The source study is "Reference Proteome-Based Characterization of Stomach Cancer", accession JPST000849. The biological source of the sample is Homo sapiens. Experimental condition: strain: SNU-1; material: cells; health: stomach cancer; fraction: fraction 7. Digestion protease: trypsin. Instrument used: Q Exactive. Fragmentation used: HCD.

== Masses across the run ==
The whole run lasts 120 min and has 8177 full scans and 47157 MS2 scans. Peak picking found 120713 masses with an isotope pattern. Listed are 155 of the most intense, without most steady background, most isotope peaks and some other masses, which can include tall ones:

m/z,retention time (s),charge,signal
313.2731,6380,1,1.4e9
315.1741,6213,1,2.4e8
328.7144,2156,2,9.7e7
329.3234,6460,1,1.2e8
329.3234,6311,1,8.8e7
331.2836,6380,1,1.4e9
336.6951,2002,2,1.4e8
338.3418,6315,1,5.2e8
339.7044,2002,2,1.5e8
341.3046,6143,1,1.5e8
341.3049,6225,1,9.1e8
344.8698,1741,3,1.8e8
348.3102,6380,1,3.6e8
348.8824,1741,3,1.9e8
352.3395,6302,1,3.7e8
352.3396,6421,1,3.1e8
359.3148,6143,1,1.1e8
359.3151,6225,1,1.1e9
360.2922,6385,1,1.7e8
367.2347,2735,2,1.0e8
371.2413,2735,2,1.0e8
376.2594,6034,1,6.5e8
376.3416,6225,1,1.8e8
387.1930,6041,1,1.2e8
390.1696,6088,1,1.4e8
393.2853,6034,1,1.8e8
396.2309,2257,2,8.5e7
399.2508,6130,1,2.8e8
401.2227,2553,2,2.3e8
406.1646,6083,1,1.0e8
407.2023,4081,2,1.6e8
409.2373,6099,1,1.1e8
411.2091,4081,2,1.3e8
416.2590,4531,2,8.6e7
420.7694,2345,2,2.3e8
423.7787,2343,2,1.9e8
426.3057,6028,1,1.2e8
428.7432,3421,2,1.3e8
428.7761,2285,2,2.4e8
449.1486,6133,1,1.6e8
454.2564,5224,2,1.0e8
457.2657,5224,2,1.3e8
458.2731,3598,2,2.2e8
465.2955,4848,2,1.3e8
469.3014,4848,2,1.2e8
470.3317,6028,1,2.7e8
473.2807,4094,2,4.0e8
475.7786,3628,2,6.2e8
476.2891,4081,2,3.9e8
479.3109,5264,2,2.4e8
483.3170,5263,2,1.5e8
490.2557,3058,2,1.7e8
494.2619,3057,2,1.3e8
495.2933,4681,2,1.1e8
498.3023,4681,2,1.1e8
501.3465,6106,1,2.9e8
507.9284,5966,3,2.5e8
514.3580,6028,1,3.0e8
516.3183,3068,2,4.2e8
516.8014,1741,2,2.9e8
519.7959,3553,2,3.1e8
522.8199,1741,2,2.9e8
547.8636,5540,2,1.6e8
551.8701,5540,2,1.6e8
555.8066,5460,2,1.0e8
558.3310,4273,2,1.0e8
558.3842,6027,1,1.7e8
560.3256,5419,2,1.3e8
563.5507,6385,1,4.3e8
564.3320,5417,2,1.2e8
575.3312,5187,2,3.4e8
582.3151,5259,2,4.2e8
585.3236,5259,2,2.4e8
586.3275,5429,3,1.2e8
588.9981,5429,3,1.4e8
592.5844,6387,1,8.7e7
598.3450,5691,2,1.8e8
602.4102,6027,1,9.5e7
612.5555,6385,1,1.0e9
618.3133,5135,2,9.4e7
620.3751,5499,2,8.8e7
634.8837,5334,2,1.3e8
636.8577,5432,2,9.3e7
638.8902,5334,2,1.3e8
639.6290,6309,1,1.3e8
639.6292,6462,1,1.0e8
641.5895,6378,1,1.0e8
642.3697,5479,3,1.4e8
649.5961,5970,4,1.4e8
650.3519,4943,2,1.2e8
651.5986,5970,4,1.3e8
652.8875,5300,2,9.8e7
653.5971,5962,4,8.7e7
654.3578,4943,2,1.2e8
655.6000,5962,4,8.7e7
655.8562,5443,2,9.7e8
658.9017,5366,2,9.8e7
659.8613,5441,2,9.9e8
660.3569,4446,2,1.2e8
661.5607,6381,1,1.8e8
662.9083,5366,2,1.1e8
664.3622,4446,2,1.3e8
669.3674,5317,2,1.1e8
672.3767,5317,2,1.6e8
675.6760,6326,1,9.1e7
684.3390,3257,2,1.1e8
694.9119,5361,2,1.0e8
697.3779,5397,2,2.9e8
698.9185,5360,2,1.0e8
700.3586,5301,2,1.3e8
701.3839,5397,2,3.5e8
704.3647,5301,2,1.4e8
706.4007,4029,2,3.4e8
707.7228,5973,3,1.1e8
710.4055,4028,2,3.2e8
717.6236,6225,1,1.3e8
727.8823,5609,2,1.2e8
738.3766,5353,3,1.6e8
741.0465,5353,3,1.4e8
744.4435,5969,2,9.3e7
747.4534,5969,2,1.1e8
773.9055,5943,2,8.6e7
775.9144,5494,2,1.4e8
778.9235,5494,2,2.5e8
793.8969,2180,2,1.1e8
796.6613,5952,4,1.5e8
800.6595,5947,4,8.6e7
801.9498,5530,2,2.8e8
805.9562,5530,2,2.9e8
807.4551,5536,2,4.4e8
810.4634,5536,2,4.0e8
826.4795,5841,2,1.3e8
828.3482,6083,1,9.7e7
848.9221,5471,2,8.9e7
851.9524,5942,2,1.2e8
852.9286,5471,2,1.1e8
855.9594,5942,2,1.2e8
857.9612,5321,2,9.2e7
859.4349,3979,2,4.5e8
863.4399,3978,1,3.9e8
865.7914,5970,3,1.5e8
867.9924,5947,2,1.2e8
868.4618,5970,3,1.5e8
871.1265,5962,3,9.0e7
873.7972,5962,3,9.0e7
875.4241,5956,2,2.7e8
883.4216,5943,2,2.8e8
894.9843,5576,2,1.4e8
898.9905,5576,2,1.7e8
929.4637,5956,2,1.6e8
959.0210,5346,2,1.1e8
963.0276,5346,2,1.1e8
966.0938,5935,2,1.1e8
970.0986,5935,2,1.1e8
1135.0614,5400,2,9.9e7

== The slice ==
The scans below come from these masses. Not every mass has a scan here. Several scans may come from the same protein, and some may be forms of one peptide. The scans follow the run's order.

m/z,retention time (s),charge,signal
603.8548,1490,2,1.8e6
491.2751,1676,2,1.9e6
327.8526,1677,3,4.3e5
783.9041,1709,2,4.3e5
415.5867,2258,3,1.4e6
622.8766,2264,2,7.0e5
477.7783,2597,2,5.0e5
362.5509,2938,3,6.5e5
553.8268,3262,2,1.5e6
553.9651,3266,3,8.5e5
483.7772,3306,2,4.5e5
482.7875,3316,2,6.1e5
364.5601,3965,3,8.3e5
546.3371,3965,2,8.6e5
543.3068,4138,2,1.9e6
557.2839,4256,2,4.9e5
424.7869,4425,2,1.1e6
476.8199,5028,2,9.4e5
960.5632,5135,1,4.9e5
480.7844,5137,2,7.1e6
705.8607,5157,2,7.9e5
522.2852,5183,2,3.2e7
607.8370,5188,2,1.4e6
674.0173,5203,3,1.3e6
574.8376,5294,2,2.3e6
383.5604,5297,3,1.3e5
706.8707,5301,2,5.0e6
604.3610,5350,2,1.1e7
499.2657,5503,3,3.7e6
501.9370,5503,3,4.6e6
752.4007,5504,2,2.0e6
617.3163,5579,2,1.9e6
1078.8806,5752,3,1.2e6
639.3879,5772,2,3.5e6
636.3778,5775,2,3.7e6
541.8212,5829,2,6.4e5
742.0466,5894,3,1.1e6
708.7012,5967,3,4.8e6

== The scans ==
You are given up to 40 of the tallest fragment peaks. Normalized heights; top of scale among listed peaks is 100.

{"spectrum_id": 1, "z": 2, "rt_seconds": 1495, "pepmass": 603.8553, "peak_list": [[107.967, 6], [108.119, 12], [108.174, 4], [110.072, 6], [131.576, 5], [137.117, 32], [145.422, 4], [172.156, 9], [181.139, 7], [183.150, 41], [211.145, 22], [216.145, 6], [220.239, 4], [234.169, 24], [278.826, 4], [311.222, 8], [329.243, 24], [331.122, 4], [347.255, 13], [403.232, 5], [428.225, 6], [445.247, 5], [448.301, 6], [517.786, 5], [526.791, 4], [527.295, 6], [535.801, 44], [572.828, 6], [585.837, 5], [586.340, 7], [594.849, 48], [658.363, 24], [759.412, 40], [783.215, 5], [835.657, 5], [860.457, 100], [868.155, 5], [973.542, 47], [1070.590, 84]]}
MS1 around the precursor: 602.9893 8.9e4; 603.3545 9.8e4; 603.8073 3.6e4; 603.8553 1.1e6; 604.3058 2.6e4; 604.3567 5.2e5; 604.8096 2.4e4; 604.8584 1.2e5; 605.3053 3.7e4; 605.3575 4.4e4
Peptide call: no confident match

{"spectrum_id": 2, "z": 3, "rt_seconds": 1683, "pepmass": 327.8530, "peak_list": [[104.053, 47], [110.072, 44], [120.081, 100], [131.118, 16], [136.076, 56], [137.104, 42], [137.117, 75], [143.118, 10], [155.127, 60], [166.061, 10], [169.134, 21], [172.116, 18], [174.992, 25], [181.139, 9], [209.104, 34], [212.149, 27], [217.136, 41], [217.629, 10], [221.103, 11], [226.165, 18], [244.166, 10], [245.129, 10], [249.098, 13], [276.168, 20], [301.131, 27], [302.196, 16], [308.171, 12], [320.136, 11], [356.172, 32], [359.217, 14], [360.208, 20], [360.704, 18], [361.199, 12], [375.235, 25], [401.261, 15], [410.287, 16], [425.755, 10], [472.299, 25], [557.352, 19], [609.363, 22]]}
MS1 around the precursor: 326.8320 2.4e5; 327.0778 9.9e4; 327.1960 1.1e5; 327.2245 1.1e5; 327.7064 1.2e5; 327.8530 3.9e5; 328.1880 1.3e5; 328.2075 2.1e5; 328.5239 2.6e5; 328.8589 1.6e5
Peptide call: MIQHAVFK[+8.0142]
Probability correct: 99%
Protein: Signal recognition particle subunit SRP54 (SRP54, P61011)
Peaks accounted for: 155.127 y1+ | 302.196 y2+ | 401.261 y3+ | 472.299 y4+ | 609.363 y5+ | 425.755 y7++ | 245.129 b2+ | 137.117 y1-H2O+ | 360.704 y6-NH3++ | 217.136 a2+ | 308.171 int HAV | 104.053 Imm-M | 110.072 Imm-H | 120.081 Imm-F

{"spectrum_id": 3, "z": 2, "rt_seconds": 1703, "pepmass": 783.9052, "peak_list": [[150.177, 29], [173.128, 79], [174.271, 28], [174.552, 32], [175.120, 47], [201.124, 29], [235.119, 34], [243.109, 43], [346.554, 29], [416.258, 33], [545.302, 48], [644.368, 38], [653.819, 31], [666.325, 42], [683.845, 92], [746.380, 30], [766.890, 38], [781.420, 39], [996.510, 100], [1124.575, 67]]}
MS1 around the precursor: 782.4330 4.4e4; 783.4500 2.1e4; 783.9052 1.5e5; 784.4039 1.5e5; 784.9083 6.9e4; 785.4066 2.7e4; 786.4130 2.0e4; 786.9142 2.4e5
Peptide call: SINQQSGAHVELQR
Probability correct: 99%
Protein: Far upstream element-binding protein 3 (FUBP3, Q96I24)
Peaks accounted for: 175.120 y1+ | 416.258 y3+ | 545.302 y4+ | 644.368 y5+ | 781.420 y6+ | 996.510 y9+ | 1124.575 y10+ | 683.845 y12++ | 201.124 b2+ | 173.128 a2+ | 243.109 int NQ

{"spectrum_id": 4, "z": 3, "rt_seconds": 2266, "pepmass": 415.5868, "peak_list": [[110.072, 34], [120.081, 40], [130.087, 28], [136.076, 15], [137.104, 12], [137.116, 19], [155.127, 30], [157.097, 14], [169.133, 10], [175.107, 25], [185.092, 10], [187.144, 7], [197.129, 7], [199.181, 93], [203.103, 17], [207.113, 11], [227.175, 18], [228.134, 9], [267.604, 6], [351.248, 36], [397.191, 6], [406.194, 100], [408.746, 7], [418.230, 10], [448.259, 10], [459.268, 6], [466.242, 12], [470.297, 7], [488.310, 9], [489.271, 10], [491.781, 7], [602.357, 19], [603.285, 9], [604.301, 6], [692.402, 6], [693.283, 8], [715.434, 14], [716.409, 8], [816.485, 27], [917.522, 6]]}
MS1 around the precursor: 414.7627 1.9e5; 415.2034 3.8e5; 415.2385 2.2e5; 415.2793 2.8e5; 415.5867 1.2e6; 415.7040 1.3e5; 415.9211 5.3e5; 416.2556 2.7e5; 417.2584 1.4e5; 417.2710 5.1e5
Peptide call: IITTTNLHPVK[+8.0142]
Probability correct: 99%
Protein: Ankyrin repeat and MYND domain-containing protein 2 (ANKMY2, Q8IV38)
Peaks accounted for: 155.127 y1+ | 351.248 y3+ | 488.310 y4+ | 715.434 y6+ | 816.485 y7+ | 408.746 y7++ | 917.522 y8+ | 459.268 y8++ | 227.175 b2+ | 137.116 y1-H2O+ | 470.297 y4-H2O+ | 199.181 a2+ | 466.242 int TNLH | 110.072 Imm-H

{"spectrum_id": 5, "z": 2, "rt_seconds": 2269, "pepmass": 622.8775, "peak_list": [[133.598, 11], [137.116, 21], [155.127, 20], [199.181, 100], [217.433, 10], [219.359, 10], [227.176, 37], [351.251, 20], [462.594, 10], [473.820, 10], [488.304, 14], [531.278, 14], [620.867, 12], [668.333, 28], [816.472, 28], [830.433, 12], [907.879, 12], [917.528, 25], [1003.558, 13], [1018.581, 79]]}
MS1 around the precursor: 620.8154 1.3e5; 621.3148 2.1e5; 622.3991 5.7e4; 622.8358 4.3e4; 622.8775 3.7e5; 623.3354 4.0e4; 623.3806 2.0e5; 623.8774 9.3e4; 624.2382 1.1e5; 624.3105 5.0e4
The same neutral mass as scan 4, in a different charge state and at about the same time. The peaks in common include scan 4's b2+, y1+, y3+, y4+, y7+ and y8+.
Peptide call: IITTTNLHPVK[+8.0142]
Probability correct: 99%
Protein: Ankyrin repeat and MYND domain-containing protein 2 (ANKMY2, Q8IV38)
Peaks accounted for: 155.127 y1+ | 351.251 y3+ | 488.304 y4+ | 816.472 y7+ | 917.528 y8+ | 1018.581 y9+ | 227.176 b2+ | 137.116 y1-H2O+ | 199.181 a2+

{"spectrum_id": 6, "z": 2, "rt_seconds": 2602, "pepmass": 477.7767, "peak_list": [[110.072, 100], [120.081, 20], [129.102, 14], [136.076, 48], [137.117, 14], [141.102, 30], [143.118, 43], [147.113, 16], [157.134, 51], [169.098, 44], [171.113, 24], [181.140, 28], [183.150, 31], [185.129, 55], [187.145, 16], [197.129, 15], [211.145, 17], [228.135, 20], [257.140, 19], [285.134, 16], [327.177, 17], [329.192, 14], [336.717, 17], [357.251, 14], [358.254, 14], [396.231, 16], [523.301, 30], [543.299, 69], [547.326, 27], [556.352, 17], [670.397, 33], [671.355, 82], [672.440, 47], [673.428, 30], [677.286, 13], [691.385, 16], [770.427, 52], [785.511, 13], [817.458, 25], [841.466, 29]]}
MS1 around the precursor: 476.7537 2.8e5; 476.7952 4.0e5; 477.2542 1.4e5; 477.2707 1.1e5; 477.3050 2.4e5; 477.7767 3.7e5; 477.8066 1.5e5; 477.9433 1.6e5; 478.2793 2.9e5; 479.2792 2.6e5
Peptide call: LAVQFTNR[+6.0201]
Probability correct: 99%
Protein: FAST kinase domain-containing protein 5, mitochondrial (FASTKD5, Q7L8L6)
Peaks accounted for: 181.140 y1+ | 396.231 y3+ | 543.299 y4+ | 671.355 y5+ | 770.427 y6+ | 841.466 y7+ | 185.129 b2+ | 327.177 y5-H2O++ | 157.134 a2+ | 120.081 Imm-F

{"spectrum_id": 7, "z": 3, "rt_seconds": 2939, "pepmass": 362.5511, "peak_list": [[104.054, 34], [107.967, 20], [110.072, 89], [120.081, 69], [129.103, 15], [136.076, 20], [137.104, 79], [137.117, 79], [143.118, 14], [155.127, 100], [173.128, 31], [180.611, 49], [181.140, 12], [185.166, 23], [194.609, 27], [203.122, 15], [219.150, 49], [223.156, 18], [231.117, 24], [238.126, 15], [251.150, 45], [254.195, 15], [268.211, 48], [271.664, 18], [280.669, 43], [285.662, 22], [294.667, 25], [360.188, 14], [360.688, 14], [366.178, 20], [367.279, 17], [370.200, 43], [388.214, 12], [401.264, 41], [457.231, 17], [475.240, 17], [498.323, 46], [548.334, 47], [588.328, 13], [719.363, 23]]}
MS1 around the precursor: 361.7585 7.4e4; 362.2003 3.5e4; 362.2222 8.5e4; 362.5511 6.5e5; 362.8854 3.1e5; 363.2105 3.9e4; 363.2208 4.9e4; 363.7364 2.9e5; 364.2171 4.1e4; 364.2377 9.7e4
Peptide call: HLHSIMVLK[+8.0142]
Probability correct: 99%
Protein: Importin-5 (IPO5, O00410)
Peaks accounted for: 155.127 y1+ | 268.211 y2+ | 367.279 y3+ | 498.323 y4+ | 251.150 b2+ | 388.214 b3+ | 194.609 b3++ | 475.240 b4+ | 238.126 b4++ | 588.328 b5+ | 294.667 b5++ | 719.363 b6+ | 360.188 b6++ | 137.117 y1-H2O+ | 370.200 b3-H2O+ | 457.231 b4-H2O+ | 285.662 b5-H2O++ | 223.156 a2+ | 203.122 int MV-CO | 231.117 int MV | 104.054 Imm-M | 110.072 Imm-H

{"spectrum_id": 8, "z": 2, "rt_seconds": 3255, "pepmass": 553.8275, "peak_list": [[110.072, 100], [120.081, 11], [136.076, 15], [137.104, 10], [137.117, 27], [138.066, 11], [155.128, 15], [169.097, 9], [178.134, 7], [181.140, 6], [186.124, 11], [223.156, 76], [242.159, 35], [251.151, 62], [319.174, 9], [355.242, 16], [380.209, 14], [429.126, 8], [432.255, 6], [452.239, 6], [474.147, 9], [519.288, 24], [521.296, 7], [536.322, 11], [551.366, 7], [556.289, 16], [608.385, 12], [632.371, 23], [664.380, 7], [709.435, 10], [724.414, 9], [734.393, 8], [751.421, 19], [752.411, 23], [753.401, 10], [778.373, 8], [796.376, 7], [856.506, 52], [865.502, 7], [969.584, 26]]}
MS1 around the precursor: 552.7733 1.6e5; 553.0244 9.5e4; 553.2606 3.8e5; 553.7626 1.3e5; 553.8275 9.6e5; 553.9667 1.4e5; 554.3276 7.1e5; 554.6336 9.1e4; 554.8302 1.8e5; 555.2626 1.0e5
Peptide call: HLFTGPVLSK[+8.0142]
Probability correct: 99%
Protein: Fumarylacetoacetase (FAH, P16930)
Peaks accounted for: 155.128 y1+ | 242.159 y2+ | 355.242 y3+ | 551.366 y5+ | 608.385 y6+ | 709.435 y7+ | 856.506 y8+ | 969.584 y9+ | 251.151 b2+ | 556.289 b5+ | 752.411 b7+ | 865.502 b8+ | 137.117 y1-H2O+ | 380.209 b3-H2O+ | 734.393 b7-H2O+ | 223.156 a2+ | 724.414 a7+ | 110.072 Imm-H | 120.081 Imm-F

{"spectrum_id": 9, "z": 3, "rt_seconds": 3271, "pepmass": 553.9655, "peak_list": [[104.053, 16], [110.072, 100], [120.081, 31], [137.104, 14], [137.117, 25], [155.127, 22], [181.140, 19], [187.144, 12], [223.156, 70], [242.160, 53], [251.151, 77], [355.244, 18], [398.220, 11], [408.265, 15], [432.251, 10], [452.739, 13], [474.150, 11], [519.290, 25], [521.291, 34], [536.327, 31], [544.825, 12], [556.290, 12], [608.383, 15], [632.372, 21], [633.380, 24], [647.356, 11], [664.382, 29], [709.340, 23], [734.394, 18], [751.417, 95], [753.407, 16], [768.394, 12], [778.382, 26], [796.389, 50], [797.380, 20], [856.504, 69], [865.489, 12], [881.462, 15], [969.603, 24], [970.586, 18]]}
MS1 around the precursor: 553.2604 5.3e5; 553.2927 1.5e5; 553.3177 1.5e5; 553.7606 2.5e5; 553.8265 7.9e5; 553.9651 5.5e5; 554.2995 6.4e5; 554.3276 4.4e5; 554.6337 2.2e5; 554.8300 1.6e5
Peptide call: NR[+6.0201]PFMGSISQQNIR[+6.0201]
Probability correct: 99%
Protein: PIH1 domain-containing protein 1 (PIH1D1, Q9NWS0)
Peaks accounted for: 181.140 y1+ | 408.265 y3+ | 536.327 y4+ | 664.382 y5+ | 751.417 y6+ | 521.291 b4+ | 796.389 b7+ | 647.356 y5-NH3+ | 734.394 y6-NH3+ | 778.382 b7-H2O+ | 768.394 a7+ | 104.053 Imm-M | 120.081 Imm-F

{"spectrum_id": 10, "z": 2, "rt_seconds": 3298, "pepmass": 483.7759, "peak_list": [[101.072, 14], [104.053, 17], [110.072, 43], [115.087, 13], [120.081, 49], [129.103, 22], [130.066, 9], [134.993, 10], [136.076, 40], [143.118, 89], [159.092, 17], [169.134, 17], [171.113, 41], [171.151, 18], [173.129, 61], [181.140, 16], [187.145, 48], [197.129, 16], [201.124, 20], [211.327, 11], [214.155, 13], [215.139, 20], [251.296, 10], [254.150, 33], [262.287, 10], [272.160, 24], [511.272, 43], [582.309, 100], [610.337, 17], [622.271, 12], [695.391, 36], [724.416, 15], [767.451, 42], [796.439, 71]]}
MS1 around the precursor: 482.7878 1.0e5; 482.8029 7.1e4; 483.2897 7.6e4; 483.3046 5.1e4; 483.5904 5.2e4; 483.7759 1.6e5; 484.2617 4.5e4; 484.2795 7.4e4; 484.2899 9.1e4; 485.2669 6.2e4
Peptide call: AVTLAGSWR[+6.0201]
Probability correct: 99%
Protein: tRNA (34-2'-O)-methyltransferase regulator WDR6 (WDR6, Q9NNW5)
Peaks accounted for: 181.140 y1+ | 511.272 y4+ | 582.309 y5+ | 695.391 y6+ | 796.439 y7+ | 171.113 b2+ | 272.160 b3+ | 254.150 b3-H2O+ | 143.118 a2+ | 173.129 int VT-CO | 187.145 int TL-CO | 197.129 int TL-H2O | 201.124 int VT | 215.139 int TL | 159.092 Imm-W

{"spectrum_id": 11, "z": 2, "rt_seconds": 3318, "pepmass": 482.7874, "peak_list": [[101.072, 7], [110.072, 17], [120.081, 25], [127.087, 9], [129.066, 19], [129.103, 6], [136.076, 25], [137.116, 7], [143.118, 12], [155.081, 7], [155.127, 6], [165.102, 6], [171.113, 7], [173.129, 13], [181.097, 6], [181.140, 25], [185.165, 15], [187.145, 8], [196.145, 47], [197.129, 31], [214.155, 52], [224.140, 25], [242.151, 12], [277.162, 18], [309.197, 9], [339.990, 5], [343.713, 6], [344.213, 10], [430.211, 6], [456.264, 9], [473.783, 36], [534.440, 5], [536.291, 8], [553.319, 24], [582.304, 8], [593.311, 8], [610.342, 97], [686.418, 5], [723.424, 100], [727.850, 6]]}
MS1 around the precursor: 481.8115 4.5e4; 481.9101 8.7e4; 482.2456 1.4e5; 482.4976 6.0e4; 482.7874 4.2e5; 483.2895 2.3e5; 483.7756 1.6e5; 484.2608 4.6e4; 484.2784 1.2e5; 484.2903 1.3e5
Peptide call: QIIGPFQR[+6.0201]
Probability correct: 99%
Protein: Structural maintenance of chromosomes protein 1A (SMC1A, Q14683)
Peaks accounted for: 181.140 y1+ | 309.197 y2+ | 456.264 y3+ | 553.319 y4+ | 277.162 y4++ | 610.342 y5+ | 723.424 y6+ | 242.151 b2+ | 536.291 y4-NH3+ | 593.311 y5-NH3+ | 224.140 b2-H2O+ | 101.072 a1+ | 214.155 a2+ | 473.783 precursor-H2O++ | 127.087 int GP-CO | 143.118 int IG-CO | 155.081 int GP | 171.113 int IG | 430.211 int GPFQ | 120.081 Imm-F

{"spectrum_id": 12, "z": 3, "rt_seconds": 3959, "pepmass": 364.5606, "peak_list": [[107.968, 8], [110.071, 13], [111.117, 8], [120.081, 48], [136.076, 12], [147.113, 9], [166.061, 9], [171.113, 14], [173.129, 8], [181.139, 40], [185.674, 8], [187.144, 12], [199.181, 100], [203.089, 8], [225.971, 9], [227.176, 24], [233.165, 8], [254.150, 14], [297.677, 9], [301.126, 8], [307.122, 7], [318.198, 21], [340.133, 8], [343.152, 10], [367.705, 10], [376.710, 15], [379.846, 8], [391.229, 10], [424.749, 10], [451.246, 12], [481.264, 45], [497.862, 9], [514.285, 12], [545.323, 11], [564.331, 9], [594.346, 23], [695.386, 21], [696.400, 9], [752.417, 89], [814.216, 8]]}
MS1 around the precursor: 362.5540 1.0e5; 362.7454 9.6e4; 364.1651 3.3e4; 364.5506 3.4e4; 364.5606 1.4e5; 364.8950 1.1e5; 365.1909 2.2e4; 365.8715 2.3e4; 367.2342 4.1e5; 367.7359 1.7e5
Peptide call: LLIGTLYHR[+6.0201]
Probability correct: 99%
Protein: Serum paraoxonase/arylesterase 2 (PON2, Q15165)
Peaks accounted for: 181.139 y1+ | 318.198 y2+ | 481.264 y3+ | 594.346 y4+ | 297.677 y4++ | 695.386 y5+ | 752.417 y6+ | 376.710 y6++ | 227.176 b2+ | 367.705 y6-H2O++ | 199.181 a2+ | 171.113 int IG | 110.071 Imm-H | 136.076 Imm-Y

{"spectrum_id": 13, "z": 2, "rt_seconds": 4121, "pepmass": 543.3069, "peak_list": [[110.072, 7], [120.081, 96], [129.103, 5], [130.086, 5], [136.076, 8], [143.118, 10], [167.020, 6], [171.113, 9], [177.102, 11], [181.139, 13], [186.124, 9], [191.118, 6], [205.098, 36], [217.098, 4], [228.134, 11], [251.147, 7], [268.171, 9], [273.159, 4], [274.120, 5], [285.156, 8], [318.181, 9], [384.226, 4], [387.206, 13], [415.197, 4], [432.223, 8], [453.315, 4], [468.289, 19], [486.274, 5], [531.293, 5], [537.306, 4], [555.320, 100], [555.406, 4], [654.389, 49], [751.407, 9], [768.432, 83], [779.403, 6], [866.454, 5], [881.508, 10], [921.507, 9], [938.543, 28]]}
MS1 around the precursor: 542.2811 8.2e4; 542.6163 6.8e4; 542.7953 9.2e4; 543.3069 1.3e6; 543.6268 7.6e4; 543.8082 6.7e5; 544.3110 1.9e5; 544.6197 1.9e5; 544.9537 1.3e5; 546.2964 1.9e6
Peptide call: FGLNVSSISR[+6.0201]
Probability correct: 99%
Protein: SAP domain-containing ribonucleoprotein (SARNP, P82979)
Peaks accounted for: 181.139 y1+ | 268.171 y2+ | 468.289 y4+ | 555.320 y5+ | 654.389 y6+ | 768.432 y7+ | 881.508 y8+ | 938.543 y9+ | 205.098 b2+ | 318.181 b3+ | 432.223 b4+ | 531.293 b5+ | 251.147 y2-NH3+ | 537.306 y5-H2O+ | 751.407 y7-NH3+ | 921.507 y9-NH3+ | 415.197 b4-NH3+ | 177.102 a2+ | 143.118 int GL-CO | 171.113 int GL | 228.134 int LN | 285.156 int GLN | 384.226 int GLNV | 120.081 Imm-F

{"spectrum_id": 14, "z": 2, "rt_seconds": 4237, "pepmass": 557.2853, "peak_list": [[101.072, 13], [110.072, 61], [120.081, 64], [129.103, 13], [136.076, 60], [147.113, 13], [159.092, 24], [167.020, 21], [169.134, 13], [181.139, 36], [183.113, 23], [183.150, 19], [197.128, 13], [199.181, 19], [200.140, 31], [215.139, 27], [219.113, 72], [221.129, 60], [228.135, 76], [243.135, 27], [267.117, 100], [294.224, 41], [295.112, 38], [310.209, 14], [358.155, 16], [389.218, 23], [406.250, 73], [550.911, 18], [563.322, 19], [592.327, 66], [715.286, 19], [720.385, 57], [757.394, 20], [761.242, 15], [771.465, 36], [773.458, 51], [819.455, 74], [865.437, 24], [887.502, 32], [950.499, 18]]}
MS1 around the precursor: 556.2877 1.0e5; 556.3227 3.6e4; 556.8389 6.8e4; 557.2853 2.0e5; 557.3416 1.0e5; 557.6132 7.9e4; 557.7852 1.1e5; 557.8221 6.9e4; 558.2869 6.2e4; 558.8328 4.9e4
Peptide call: YMVQWPGAR[+6.0201]
Probability correct: 99%
Protein: Constitutive coactivator of PPAR-gamma-like protein 1 (FAM120A, Q9NZB2)
Peaks accounted for: 181.139 y1+ | 406.250 y4+ | 592.327 y5+ | 720.385 y6+ | 819.455 y7+ | 950.499 y8+ | 295.112 b2+ | 389.218 y4-NH3+ | 267.117 a2+ | 101.072 Imm-Q | 136.076 Imm-Y | 159.092 Imm-W

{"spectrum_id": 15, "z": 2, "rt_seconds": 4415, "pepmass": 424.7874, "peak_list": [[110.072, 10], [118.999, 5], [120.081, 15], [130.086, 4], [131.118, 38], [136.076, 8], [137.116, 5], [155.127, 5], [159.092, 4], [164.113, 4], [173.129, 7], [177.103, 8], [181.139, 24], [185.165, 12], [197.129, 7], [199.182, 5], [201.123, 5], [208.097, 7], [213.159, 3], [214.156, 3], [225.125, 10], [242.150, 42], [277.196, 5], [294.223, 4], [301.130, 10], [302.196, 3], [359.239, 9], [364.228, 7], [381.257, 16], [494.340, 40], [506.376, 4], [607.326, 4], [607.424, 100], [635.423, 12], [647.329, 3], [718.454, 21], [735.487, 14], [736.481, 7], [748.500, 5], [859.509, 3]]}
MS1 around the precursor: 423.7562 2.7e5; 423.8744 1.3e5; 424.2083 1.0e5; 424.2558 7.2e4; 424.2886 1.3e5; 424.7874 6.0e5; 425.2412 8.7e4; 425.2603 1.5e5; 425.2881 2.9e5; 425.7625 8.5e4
Peptide call: LQILSLR[+6.0201]
Probability correct: 99%
Protein: Ras suppressor protein 1 (RSU1, Q15404)
Peaks accounted for: 181.139 y1+ | 294.223 y2+ | 381.257 y3+ | 494.340 y4+ | 607.424 y5+ | 735.487 y6+ | 242.150 b2+ | 164.113 y1-NH3+ | 277.196 y2-NH3+ | 364.228 y3-NH3+ | 718.454 y6-NH3+ | 359.239 y6-H2O++ | 225.125 b2-NH3+ | 214.156 a2+ | 173.129 int LS-CO | 201.123 int LS

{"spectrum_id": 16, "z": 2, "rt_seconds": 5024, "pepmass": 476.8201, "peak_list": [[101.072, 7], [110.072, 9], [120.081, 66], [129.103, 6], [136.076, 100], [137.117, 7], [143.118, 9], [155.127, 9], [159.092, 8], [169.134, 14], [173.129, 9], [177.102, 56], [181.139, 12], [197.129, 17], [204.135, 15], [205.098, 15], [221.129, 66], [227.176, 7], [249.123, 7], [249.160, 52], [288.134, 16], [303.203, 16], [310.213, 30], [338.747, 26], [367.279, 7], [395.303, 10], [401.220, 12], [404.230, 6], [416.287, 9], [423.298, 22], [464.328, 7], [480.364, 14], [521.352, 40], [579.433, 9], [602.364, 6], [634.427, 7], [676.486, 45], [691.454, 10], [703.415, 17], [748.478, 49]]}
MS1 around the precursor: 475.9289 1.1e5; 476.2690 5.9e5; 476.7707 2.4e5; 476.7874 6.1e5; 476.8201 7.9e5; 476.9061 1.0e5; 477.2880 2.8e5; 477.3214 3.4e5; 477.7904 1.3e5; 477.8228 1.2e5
Peptide call: LYPVLLVK[+8.0142]
Probability correct: 99%
Protein: Large ribosomal subunit protein mL55 (MRPL55, Q7Z7F7)
Peaks accounted for: 155.127 y1+ | 367.279 y3+ | 480.364 y4+ | 579.433 y5+ | 676.486 y6+ | 338.747 y6++ | 137.117 y1-H2O+ | 249.160 a2+ | 310.213 int PVL | 423.298 int PVLL | 136.076 Imm-Y

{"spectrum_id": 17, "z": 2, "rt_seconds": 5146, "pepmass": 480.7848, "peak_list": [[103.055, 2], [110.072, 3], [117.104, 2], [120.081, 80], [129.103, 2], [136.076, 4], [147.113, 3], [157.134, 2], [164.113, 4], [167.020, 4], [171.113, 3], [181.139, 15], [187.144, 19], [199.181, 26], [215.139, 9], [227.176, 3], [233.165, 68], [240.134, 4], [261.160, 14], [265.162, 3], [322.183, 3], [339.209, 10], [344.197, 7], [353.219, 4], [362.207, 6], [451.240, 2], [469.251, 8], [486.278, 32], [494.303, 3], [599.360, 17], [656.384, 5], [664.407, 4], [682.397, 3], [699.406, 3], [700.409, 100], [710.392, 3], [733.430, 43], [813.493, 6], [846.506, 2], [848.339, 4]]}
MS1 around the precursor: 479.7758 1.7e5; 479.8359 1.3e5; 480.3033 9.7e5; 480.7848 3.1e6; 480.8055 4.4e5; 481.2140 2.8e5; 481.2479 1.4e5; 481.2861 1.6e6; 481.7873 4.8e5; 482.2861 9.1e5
Peptide call: FITIFGTR[+6.0201]
Probability correct: 99%
Protein: Annexin A5 (ANXA5, P08758)
Peaks accounted for: 181.139 y1+ | 339.209 y3+ | 486.278 y4+ | 599.360 y5+ | 700.409 y6+ | 813.493 y7+ | 261.160 b2+ | 362.207 b3+ | 164.113 y1-NH3+ | 265.162 y2-NH3+ | 322.183 y3-NH3+ | 469.251 y4-NH3+ | 682.397 y6-H2O+ | 344.197 b3-H2O+ | 233.165 a2+ | 187.144 int IT-CO | 215.139 int IT | 120.081 Imm-F

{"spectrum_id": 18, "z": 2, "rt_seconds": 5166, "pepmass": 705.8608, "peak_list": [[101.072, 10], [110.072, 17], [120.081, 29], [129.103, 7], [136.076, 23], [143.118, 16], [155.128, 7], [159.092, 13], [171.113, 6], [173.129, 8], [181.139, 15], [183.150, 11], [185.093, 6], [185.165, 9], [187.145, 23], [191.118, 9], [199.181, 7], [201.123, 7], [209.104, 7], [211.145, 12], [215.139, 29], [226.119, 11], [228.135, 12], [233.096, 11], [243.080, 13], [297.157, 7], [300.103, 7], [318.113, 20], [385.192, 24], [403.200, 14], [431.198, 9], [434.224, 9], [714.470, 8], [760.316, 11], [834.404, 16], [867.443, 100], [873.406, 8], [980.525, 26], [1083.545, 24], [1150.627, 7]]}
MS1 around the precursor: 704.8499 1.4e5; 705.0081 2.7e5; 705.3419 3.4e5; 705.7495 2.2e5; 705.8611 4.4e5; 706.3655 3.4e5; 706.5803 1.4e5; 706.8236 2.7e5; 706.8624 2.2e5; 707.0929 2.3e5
Peptide call: EMGIIPSWGGTTR[+6.0201]
Probability correct: 85%
Could also be: anything else (15%)
Protein: Ethylmalonyl-CoA decarboxylase (ECHDC1, Q9NTX5)
Peaks accounted for: 181.139 y1+ | 867.443 y8+ | 434.224 y8++ | 980.525 y9+ | 1150.627 y11+ | 318.113 b3+ | 431.198 b4+ | 243.080 b2-H2O+ | 300.103 b3-H2O+ | 233.096 a2+ | 403.200 a4+ | 159.092 Imm-W

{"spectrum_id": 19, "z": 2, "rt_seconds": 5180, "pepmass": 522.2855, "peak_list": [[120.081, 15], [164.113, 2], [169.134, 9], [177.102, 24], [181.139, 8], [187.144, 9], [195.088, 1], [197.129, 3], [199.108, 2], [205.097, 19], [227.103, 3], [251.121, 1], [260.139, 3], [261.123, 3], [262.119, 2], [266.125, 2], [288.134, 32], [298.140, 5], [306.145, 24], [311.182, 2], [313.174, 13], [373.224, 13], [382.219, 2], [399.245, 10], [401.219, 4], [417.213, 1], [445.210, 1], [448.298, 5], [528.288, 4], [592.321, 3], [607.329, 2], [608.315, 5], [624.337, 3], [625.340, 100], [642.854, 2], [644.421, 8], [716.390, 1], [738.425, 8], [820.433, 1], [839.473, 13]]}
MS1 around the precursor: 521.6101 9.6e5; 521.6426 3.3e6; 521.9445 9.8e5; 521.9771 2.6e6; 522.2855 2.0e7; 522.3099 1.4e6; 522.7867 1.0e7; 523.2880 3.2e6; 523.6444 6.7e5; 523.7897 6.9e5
Peptide call: GFTIPEAFR[+6.0201]
Probability correct: 99%
Protein: Chloride intracellular channel protein 1 (CLIC1, O00299)
Peaks accounted for: 181.139 y1+ | 399.245 y3+ | 528.288 y4+ | 625.340 y5+ | 313.174 y5++ | 738.425 y6+ | 839.473 y7+ | 205.097 b2+ | 306.145 b3+ | 164.113 y1-NH3+ | 311.182 y2-NH3+ | 382.219 y3-NH3+ | 607.329 y5-H2O+ | 608.315 y5-NH3+ | 288.134 b3-H2O+ | 401.219 b4-H2O+ | 177.102 a2+ | 199.108 int PE-CO | 227.103 int PE | 298.140 int PEA | 445.210 int PEAF | 120.081 Imm-F

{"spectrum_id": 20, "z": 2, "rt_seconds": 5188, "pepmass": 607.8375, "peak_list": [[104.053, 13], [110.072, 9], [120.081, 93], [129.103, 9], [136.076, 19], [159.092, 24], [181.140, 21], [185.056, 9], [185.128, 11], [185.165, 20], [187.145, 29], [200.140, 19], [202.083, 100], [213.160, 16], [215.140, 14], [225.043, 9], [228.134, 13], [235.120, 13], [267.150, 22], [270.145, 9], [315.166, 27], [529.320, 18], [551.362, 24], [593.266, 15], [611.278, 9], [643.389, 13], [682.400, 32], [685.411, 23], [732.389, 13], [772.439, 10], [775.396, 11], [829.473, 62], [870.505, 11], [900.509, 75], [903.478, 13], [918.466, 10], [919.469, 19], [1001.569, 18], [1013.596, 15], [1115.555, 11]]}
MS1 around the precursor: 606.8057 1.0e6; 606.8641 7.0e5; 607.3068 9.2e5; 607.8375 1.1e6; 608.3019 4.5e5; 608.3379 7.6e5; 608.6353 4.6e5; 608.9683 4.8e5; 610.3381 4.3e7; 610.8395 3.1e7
Peptide call: SNIAFMGTLVR[+6.0201]
Probability correct: 99%
Protein: Calcium-transporting ATPase type 2C member 1 (ATP2C1, P98194)
Peaks accounted for: 181.140 y1+ | 551.362 y5+ | 682.400 y6+ | 829.473 y7+ | 900.509 y8+ | 1013.596 y9+ | 202.083 b2+ | 315.166 b3+ | 185.056 b2-NH3+ | 185.128 int IA | 185.165 int LV-CO | 187.145 int TL-CO | 200.140 int NI-CO | 213.160 int LV | 215.140 int TL | 228.134 int NI | 104.053 Imm-M | 120.081 Imm-F

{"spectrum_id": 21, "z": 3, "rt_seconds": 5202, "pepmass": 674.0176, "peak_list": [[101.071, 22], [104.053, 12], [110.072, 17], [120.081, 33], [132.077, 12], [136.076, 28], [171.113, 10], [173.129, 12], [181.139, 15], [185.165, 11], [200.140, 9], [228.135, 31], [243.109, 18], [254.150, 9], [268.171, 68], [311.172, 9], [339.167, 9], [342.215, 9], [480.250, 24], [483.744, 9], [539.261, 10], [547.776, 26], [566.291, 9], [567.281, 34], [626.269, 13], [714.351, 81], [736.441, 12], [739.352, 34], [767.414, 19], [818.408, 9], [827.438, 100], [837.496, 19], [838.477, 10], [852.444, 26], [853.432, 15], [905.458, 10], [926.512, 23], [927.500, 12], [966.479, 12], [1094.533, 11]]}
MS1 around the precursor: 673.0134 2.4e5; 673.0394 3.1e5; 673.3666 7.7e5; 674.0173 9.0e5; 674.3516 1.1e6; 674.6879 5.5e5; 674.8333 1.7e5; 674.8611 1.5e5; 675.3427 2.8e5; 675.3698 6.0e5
Peptide call: MTGHQALINQVLFSPDSR[+6.0201]
Probability correct: 99%
Protein: Notchless protein homolog 1 (NLE1, Q9NVX2)
Peaks accounted for: 181.139 y1+ | 268.171 y2+ | 480.250 y4+ | 567.281 y5+ | 714.351 y6+ | 827.438 y7+ | 926.512 y8+ | 626.269 b6+ | 739.352 b7+ | 852.444 b8+ | 966.479 b9+ | 483.744 b9++ | 1094.533 b10+ | 547.776 b10++ | 539.261 b10-NH3++ | 200.140 int IN-CO | 228.135 int IN | 243.109 int NQ | 101.071 Imm-Q | 104.053 Imm-M | 110.072 Imm-H | 120.081 Imm-F

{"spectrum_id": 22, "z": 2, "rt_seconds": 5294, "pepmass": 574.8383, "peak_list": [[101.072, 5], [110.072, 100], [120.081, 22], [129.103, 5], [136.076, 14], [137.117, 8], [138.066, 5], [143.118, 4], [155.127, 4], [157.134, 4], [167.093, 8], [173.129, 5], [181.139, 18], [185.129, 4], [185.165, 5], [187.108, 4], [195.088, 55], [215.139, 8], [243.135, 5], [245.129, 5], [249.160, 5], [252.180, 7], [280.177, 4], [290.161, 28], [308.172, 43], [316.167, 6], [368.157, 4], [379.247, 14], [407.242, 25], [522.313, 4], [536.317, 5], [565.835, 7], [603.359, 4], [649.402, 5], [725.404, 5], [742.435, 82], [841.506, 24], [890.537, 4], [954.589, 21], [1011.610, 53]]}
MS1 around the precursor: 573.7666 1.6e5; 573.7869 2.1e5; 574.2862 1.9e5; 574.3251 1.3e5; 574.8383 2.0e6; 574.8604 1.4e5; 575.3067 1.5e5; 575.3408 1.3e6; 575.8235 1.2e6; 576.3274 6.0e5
Peptide call: HGLVPFAFVR[+6.0201]
Probability correct: 99%
Protein: Serine/arginine-rich splicing factor 9 (SRSF9, Q13242)
Peaks accounted for: 181.139 y1+ | 742.435 y6+ | 841.506 y7+ | 954.589 y8+ | 1011.610 y9+ | 195.088 b2+ | 308.172 b3+ | 407.242 b4+ | 725.404 y6-NH3+ | 290.161 b3-H2O+ | 167.093 a2+ | 280.177 a3+ | 379.247 a4+ | 565.835 precursor-H2O++ | 245.129 int PF | 316.167 int PFA | 110.072 Imm-H | 120.081 Imm-F

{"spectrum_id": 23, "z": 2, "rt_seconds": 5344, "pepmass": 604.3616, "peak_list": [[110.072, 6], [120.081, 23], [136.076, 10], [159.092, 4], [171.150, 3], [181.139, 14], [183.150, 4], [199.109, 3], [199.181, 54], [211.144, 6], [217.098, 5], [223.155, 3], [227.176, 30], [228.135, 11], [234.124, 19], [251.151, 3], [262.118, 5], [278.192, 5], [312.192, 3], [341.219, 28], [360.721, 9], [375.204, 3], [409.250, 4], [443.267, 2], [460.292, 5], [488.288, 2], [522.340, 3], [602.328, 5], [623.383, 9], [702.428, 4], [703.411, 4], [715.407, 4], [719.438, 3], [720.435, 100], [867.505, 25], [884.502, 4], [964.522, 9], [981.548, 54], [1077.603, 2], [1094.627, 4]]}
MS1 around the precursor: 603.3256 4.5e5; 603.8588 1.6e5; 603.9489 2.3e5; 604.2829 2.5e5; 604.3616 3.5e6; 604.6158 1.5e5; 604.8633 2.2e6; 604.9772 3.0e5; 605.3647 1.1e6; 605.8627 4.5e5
Peptide call: LLNFPTIVER[+6.0201]
Probability correct: 99%
Protein: ATPase GET3 (GET3, O43681)
Peaks accounted for: 181.139 y1+ | 409.250 y3+ | 522.340 y4+ | 623.383 y5+ | 312.192 y5++ | 720.435 y6+ | 360.721 y6++ | 867.505 y7+ | 981.548 y8+ | 1094.627 y9+ | 227.176 b2+ | 341.219 b3+ | 488.288 b4+ | 702.428 y6-H2O+ | 703.411 y6-NH3+ | 964.522 y8-NH3+ | 1077.603 y9-NH3+ | 199.181 a2+ | 460.292 a4+ | 199.109 int PT | 228.135 int LN | 234.124 int NF-CO | 262.118 int NF | 375.204 int LNF | 120.081 Imm-F

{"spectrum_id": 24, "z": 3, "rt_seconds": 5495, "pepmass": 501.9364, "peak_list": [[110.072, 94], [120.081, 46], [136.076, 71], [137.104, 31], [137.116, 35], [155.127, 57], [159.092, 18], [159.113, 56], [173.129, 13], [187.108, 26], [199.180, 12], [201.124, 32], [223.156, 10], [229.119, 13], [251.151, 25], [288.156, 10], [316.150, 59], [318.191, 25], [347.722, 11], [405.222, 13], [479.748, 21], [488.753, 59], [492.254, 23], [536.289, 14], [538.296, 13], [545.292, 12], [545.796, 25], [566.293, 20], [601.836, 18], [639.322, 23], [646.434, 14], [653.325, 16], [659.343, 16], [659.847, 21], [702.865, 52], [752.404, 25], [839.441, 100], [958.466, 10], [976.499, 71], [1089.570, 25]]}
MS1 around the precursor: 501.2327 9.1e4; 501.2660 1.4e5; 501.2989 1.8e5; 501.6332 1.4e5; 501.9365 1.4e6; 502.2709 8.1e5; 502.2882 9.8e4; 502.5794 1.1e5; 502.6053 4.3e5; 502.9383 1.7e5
Peptide call: VSDILHSIFSSYK[+8.0142]
Probability correct: 99%
Protein: Importin-5 (IPO5, O00410)
Peaks accounted for: 155.127 y1+ | 318.191 y2+ | 405.222 y3+ | 492.254 y4+ | 639.322 y5+ | 839.441 y7+ | 976.499 y8+ | 488.753 y8++ | 1089.570 y9+ | 545.292 y9++ | 601.836 y10++ | 659.343 y11++ | 702.865 y12++ | 187.108 b2+ | 752.404 b7+ | 137.116 y1-H2O+ | 479.748 y8-H2O++ | 536.289 y9-H2O++ | 159.113 a2+ | 173.129 int SI-CO | 201.124 int SI | 223.156 int LH-CO | 229.119 int DI | 251.151 int LH | 316.150 int SDI | 110.072 Imm-H | 120.081 Imm-F | 136.076 Imm-Y | 659.847 y11++ isotope

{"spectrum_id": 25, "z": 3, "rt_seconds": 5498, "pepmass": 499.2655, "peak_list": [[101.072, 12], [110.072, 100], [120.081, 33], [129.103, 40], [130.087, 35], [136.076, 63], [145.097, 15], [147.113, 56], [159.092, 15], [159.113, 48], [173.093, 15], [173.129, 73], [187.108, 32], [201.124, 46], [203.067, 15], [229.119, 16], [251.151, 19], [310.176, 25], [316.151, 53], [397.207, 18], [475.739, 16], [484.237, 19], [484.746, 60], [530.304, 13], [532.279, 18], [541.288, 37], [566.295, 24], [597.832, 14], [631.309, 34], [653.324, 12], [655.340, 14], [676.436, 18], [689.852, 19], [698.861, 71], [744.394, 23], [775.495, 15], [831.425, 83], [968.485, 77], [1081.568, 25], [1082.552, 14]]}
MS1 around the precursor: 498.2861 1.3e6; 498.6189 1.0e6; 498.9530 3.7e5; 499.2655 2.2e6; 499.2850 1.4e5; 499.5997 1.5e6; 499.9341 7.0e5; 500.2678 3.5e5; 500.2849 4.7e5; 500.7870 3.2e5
Relative to scan 24, this peptide measures about 8.01 Da lighter. Recurring here: scan 24's b2+. Shifted by that mass: scan 24's y1+ to 147.113, y2+ to 310.176, y3+ to 397.207, y4+ to 484.237, y5+ to 631.309.
Peptide call: VSDILHSIFSSYK
Probability correct: 99%
Protein: Importin-5 (IPO5, O00410)
Peaks accounted for: 147.113 y1+ | 310.176 y2+ | 397.207 y3+ | 484.237 y4+ | 631.309 y5+ | 744.394 y6+ | 831.425 y7+ | 968.485 y8+ | 484.746 y8++ | 1081.568 y9+ | 541.288 y9++ | 597.832 y10++ | 655.340 y11++ | 698.861 y12++ | 187.108 b2+ | 129.103 y1-H2O+ | 130.087 y1-NH3+ | 475.739 y8-H2O++ | 532.279 y9-H2O++ | 689.852 y12-H2O++ | 159.113 a2+ | 173.129 int SI-CO | 201.124 int SI | 203.067 int SD | 229.119 int DI | 251.151 int LH | 316.151 int SDI | 110.072 Imm-H | 120.081 Imm-F | 136.076 Imm-Y

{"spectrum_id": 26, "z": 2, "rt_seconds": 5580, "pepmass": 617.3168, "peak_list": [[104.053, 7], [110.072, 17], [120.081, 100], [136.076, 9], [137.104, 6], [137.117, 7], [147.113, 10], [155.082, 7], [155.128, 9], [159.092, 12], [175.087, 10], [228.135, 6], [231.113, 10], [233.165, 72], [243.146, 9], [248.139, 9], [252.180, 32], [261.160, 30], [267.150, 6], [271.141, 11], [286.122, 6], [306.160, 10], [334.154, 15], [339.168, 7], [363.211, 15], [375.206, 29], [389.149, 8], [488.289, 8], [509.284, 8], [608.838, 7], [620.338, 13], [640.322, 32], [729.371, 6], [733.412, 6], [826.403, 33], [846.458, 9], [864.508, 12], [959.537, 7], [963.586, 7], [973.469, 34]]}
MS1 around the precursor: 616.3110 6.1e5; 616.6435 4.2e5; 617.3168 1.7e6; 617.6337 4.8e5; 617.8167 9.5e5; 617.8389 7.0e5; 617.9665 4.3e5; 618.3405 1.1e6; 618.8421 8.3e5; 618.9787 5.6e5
Peptide call: LFFWMQEPK[+8.0142]
Probability correct: 99%
Protein: Proteasomal ubiquitin receptor ADRM1 (ADRM1, Q16186)
Peaks accounted for: 155.128 y1+ | 252.180 y2+ | 509.284 y4+ | 640.322 y5+ | 826.403 y6+ | 973.469 y7+ | 261.160 b2+ | 137.117 y1-H2O+ | 363.211 y3-H2O+ | 243.146 b2-H2O+ | 233.165 a2+ | 306.160 int FW-CO | 334.154 int FW | 389.149 int MQE | 104.053 Imm-M | 120.081 Imm-F | 159.092 Imm-W

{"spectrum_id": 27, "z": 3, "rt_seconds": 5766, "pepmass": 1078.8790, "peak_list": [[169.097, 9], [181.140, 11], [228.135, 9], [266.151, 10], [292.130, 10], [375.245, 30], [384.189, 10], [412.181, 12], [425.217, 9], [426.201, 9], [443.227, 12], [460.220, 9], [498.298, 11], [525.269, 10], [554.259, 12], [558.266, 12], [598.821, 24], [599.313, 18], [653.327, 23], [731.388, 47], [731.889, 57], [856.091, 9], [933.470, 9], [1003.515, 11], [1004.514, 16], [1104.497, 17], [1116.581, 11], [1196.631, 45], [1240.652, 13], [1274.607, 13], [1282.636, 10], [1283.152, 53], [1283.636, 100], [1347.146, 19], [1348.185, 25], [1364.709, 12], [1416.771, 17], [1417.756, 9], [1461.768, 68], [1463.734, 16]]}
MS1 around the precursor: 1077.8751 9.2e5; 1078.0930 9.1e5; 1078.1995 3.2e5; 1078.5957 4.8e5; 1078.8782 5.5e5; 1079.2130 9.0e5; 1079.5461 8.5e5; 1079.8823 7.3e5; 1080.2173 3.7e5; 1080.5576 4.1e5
Peptide call: VGGTNLGAPGAFGQSPFSQPPAPPHQNTFPPR[+6.0201]
Probability correct: 90%
Protein: Far upstream element-binding protein 3 (FUBP3, Q96I24)
Peaks accounted for: 181.140 y1+ | 375.245 y3+ | 1196.631 y10+ | 598.821 y10++ | 1364.709 y12+ | 1461.768 y13+ | 731.388 y13++ | 1004.514 y18++ | 1283.152 y24++ | 599.313 b7+ | 1274.607 y24-NH3++ | 412.181 b5-NH3+ | 525.269 b6-NH3+ | 653.327 b8-NH3+ | 169.097 int AP | 228.135 int NL | 266.151 int PPA | 443.227 int TFPP | 460.220 int QSPF | 558.266 int PGAFGQ | 731.889 y13++ isotope

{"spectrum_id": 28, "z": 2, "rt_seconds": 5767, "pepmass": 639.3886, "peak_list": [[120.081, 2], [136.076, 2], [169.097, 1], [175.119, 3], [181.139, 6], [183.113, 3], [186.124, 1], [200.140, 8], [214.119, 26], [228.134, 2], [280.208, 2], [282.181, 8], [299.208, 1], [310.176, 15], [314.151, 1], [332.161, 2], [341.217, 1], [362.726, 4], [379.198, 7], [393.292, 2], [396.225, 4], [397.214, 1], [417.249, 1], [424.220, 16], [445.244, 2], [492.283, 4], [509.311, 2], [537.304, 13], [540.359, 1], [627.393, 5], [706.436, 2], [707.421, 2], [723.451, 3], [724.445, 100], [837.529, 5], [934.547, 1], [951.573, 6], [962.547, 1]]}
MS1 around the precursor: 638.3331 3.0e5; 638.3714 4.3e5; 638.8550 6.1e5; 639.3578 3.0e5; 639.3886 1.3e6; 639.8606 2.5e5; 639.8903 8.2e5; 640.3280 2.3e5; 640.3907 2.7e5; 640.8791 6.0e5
Peptide call: QVVNIPSFIVR[+6.0201]
Probability correct: 99%
Protein: Small ribosomal subunit protein uS4 (RPS9, P46781)
Peaks accounted for: 181.139 y1+ | 280.208 y2+ | 393.292 y3+ | 540.359 y4+ | 627.393 y5+ | 724.445 y6+ | 362.726 y6++ | 837.529 y7+ | 951.573 y8+ | 228.134 b2+ | 706.436 y6-H2O+ | 707.421 y6-NH3+ | 934.547 y8-NH3+ | 310.176 b3-NH3+ | 424.220 b4-NH3+ | 537.304 b5-NH3+ | 200.140 a2+ | 299.208 a3+ | 186.124 int VN-CO | 214.119 int VN | 314.151 int PSF-H2O | 332.161 int PSF | 445.244 int IPSF | 120.081 Imm-F

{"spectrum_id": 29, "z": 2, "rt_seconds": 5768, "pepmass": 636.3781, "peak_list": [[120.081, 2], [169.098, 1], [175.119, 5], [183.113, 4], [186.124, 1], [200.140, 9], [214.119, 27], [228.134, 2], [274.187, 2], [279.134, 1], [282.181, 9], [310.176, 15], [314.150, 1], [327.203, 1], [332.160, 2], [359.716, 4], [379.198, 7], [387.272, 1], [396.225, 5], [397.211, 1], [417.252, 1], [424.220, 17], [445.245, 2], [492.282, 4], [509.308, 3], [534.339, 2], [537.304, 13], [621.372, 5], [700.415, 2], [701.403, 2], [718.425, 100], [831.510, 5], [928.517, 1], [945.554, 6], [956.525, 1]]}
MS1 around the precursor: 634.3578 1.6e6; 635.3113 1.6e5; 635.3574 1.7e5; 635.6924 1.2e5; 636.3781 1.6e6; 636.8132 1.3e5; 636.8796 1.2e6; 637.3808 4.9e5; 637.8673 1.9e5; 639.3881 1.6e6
Against scan 28, the neutral mass is about 6.02 Da lighter. Recurring here: that scan's b2+. Shifted by that mass: scan 28's y1+ to 175.119, y2+ to 274.187, y3+ to 387.272, y4+ to 534.339, y5+ to 621.372.
Peptide call: QVVNIPSFIVR
Probability correct: 99%
Protein: Small ribosomal subunit protein uS4 (RPS9, P46781)
Peaks accounted for: 175.119 y1+ | 274.187 y2+ | 387.272 y3+ | 534.339 y4+ | 621.372 y5+ | 718.425 y6+ | 359.716 y6++ | 831.510 y7+ | 945.554 y8+ | 228.134 b2+ | 327.203 b3+ | 700.415 y6-H2O+ | 701.403 y6-NH3+ | 928.517 y8-NH3+ | 310.176 b3-NH3+ | 424.220 b4-NH3+ | 537.304 b5-NH3+ | 200.140 a2+ | 186.124 int VN-CO | 214.119 int VN | 314.150 int PSF-H2O | 332.160 int PSF | 445.245 int IPSF | 120.081 Imm-F

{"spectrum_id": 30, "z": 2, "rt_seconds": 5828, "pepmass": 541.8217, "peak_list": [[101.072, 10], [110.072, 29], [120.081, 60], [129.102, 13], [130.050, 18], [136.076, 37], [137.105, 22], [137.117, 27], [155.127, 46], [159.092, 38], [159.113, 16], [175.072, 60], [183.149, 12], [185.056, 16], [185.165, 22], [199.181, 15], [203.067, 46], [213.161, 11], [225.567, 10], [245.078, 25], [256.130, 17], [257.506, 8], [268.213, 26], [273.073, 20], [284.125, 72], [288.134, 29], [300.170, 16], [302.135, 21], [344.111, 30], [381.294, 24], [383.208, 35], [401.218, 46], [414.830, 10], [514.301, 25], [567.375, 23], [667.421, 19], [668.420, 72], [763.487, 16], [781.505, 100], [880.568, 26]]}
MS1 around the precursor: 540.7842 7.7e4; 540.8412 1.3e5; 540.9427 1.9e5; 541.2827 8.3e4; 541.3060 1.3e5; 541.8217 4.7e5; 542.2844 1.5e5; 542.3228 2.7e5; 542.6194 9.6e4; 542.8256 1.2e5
Peptide call: DSVLTWLLK[+8.0142]
Probability correct: 99%
Protein: Kinesin-like protein KIF13B (KIF13B, Q9NQT8) (or a close relative)
Peaks accounted for: 155.127 y1+ | 268.213 y2+ | 381.294 y3+ | 567.375 y4+ | 668.420 y5+ | 781.505 y6+ | 880.568 y7+ | 203.067 b2+ | 302.135 b3+ | 137.117 y1-H2O+ | 763.487 y6-H2O+ | 185.056 b2-H2O+ | 284.125 b3-H2O+ | 175.072 a2+ | 185.165 int VL-CO | 213.161 int VL | 288.134 int TW | 300.170 int WL | 383.208 int LTW-H2O | 401.218 int LTW | 514.301 int LTWL | 159.092 Imm-W

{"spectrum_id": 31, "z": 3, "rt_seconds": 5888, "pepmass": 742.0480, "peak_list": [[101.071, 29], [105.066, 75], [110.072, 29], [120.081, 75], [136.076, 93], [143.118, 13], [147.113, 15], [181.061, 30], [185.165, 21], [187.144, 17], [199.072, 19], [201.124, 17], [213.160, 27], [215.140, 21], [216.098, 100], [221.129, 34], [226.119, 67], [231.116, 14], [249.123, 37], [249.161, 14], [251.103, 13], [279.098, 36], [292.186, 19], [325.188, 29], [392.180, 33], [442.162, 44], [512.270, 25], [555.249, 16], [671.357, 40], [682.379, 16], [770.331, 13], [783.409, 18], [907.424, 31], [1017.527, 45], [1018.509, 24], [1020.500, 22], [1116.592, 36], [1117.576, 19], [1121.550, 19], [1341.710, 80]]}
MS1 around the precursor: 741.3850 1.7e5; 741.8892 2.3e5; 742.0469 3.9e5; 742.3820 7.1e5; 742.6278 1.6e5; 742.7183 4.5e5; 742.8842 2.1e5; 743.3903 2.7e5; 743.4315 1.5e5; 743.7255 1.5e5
Peptide call: SQYDYILPQVSFTAVGYHK[+8.0142]
Probability correct: 99%
Protein: BOS complex subunit NOMO1 (NOMO1, Q15155) (or a close relative)
Peaks accounted for: 292.186 y2+ | 512.270 y4+ | 682.379 y6+ | 1017.527 y9+ | 1116.592 y10+ | 1341.710 y12+ | 671.357 y12++ | 216.098 b2+ | 770.331 b6+ | 199.072 b2-NH3+ | 221.129 int FT-CO | 226.119 int PQ | 249.123 int FT | 251.103 int YD-CO | 279.098 int YD | 325.188 int PQV | 392.180 int DYI | 442.162 int YDY | 555.249 int YDYI | 101.071 Imm-Q | 110.072 Imm-H | 120.081 Imm-F | 136.076 Imm-Y

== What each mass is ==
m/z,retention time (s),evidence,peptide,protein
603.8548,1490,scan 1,unlabelled,-
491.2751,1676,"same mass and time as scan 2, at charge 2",MIQHAVFK[+8.0142],SRP54
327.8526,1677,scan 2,MIQHAVFK[+8.0142],SRP54
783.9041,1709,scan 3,SINQQSGAHVELQR,FUBP3
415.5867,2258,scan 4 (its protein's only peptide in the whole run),IITTTNLHPVK[+8.0142],ANKMY2 (rests on one peptide)
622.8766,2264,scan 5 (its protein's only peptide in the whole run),IITTTNLHPVK[+8.0142],ANKMY2 (rests on one peptide)
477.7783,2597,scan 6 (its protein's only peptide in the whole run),LAVQFTNR[+6.0201],FASTKD5 (rests on one peptide)
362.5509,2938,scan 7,HLHSIMVLK[+8.0142],IPO5
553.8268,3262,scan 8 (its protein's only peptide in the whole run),HLFTGPVLSK[+8.0142],FAH (rests on one peptide)
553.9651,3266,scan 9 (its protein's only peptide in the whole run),NR[+6.0201]PFMGSISQQNIR[+6.0201],PIH1D1 (rests on one peptide)
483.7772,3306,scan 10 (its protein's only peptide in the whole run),AVTLAGSWR[+6.0201],WDR6 (rests on one peptide)
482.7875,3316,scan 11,QIIGPFQR[+6.0201],SMC1A
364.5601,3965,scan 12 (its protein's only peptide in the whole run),LLIGTLYHR[+6.0201],PON2 (rests on one peptide)
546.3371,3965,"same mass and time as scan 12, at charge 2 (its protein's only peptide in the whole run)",LLIGTLYHR[+6.0201],PON2 (rests on one peptide)
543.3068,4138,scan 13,FGLNVSSISR[+6.0201],SARNP
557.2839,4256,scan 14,YMVQWPGAR[+6.0201],FAM120A
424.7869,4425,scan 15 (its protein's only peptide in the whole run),LQILSLR[+6.0201],RSU1 (rests on one peptide)
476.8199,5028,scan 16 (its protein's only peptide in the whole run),LYPVLLVK[+8.0142],MRPL55 (rests on one peptide)
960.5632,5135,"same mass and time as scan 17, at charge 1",FITIFGTR[+6.0201],ANXA5
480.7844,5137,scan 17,FITIFGTR[+6.0201],ANXA5
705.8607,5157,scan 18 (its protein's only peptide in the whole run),EMGIIPSWGGTTR[+6.0201],ECHDC1 (rests on one peptide)
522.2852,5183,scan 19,GFTIPEAFR[+6.0201],CLIC1
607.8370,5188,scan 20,SNIAFMGTLVR[+6.0201],ATP2C1
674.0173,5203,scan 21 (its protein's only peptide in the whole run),MTGHQALINQVLFSPDSR[+6.0201],NLE1 (rests on one peptide)
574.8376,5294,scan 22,HGLVPFAFVR[+6.0201],SRSF9
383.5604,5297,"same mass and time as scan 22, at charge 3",HGLVPFAFVR[+6.0201],SRSF9
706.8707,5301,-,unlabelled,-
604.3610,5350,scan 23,LLNFPTIVER[+6.0201],GET3
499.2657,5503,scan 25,VSDILHSIFSSYK,IPO5
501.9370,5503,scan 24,VSDILHSIFSSYK[+8.0142],IPO5
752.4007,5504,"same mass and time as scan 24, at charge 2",VSDILHSIFSSYK[+8.0142],IPO5
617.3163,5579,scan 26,LFFWMQEPK[+8.0142],ADRM1
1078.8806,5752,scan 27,VGGTNLGAPGAFGQSPFSQPPAPPHQNTFPPR[+6.0201],FUBP3
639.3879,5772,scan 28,QVVNIPSFIVR[+6.0201],RPS9
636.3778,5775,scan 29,QVVNIPSFIVR,RPS9
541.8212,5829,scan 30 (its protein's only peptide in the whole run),DSVLTWLLK[+8.0142],KIF13B (or a close relative) (rests on one peptide)
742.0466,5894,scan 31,SQYDYILPQVSFTAVGYHK[+8.0142],NOMO1 (or a close relative)
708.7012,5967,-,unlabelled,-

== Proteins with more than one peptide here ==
- Scans 3 and 27: 2 peptides of Far upstream element-binding protein 3 (FUBP3, Q96I24). These scans cover residues 379-392 and 425-456 of its 572 residues.
- Scans 7, 24 and 25: 2 peptides of Importin-5 (IPO5, O00410). These scans cover residues 488-496 and 842-854 of its 1097 residues.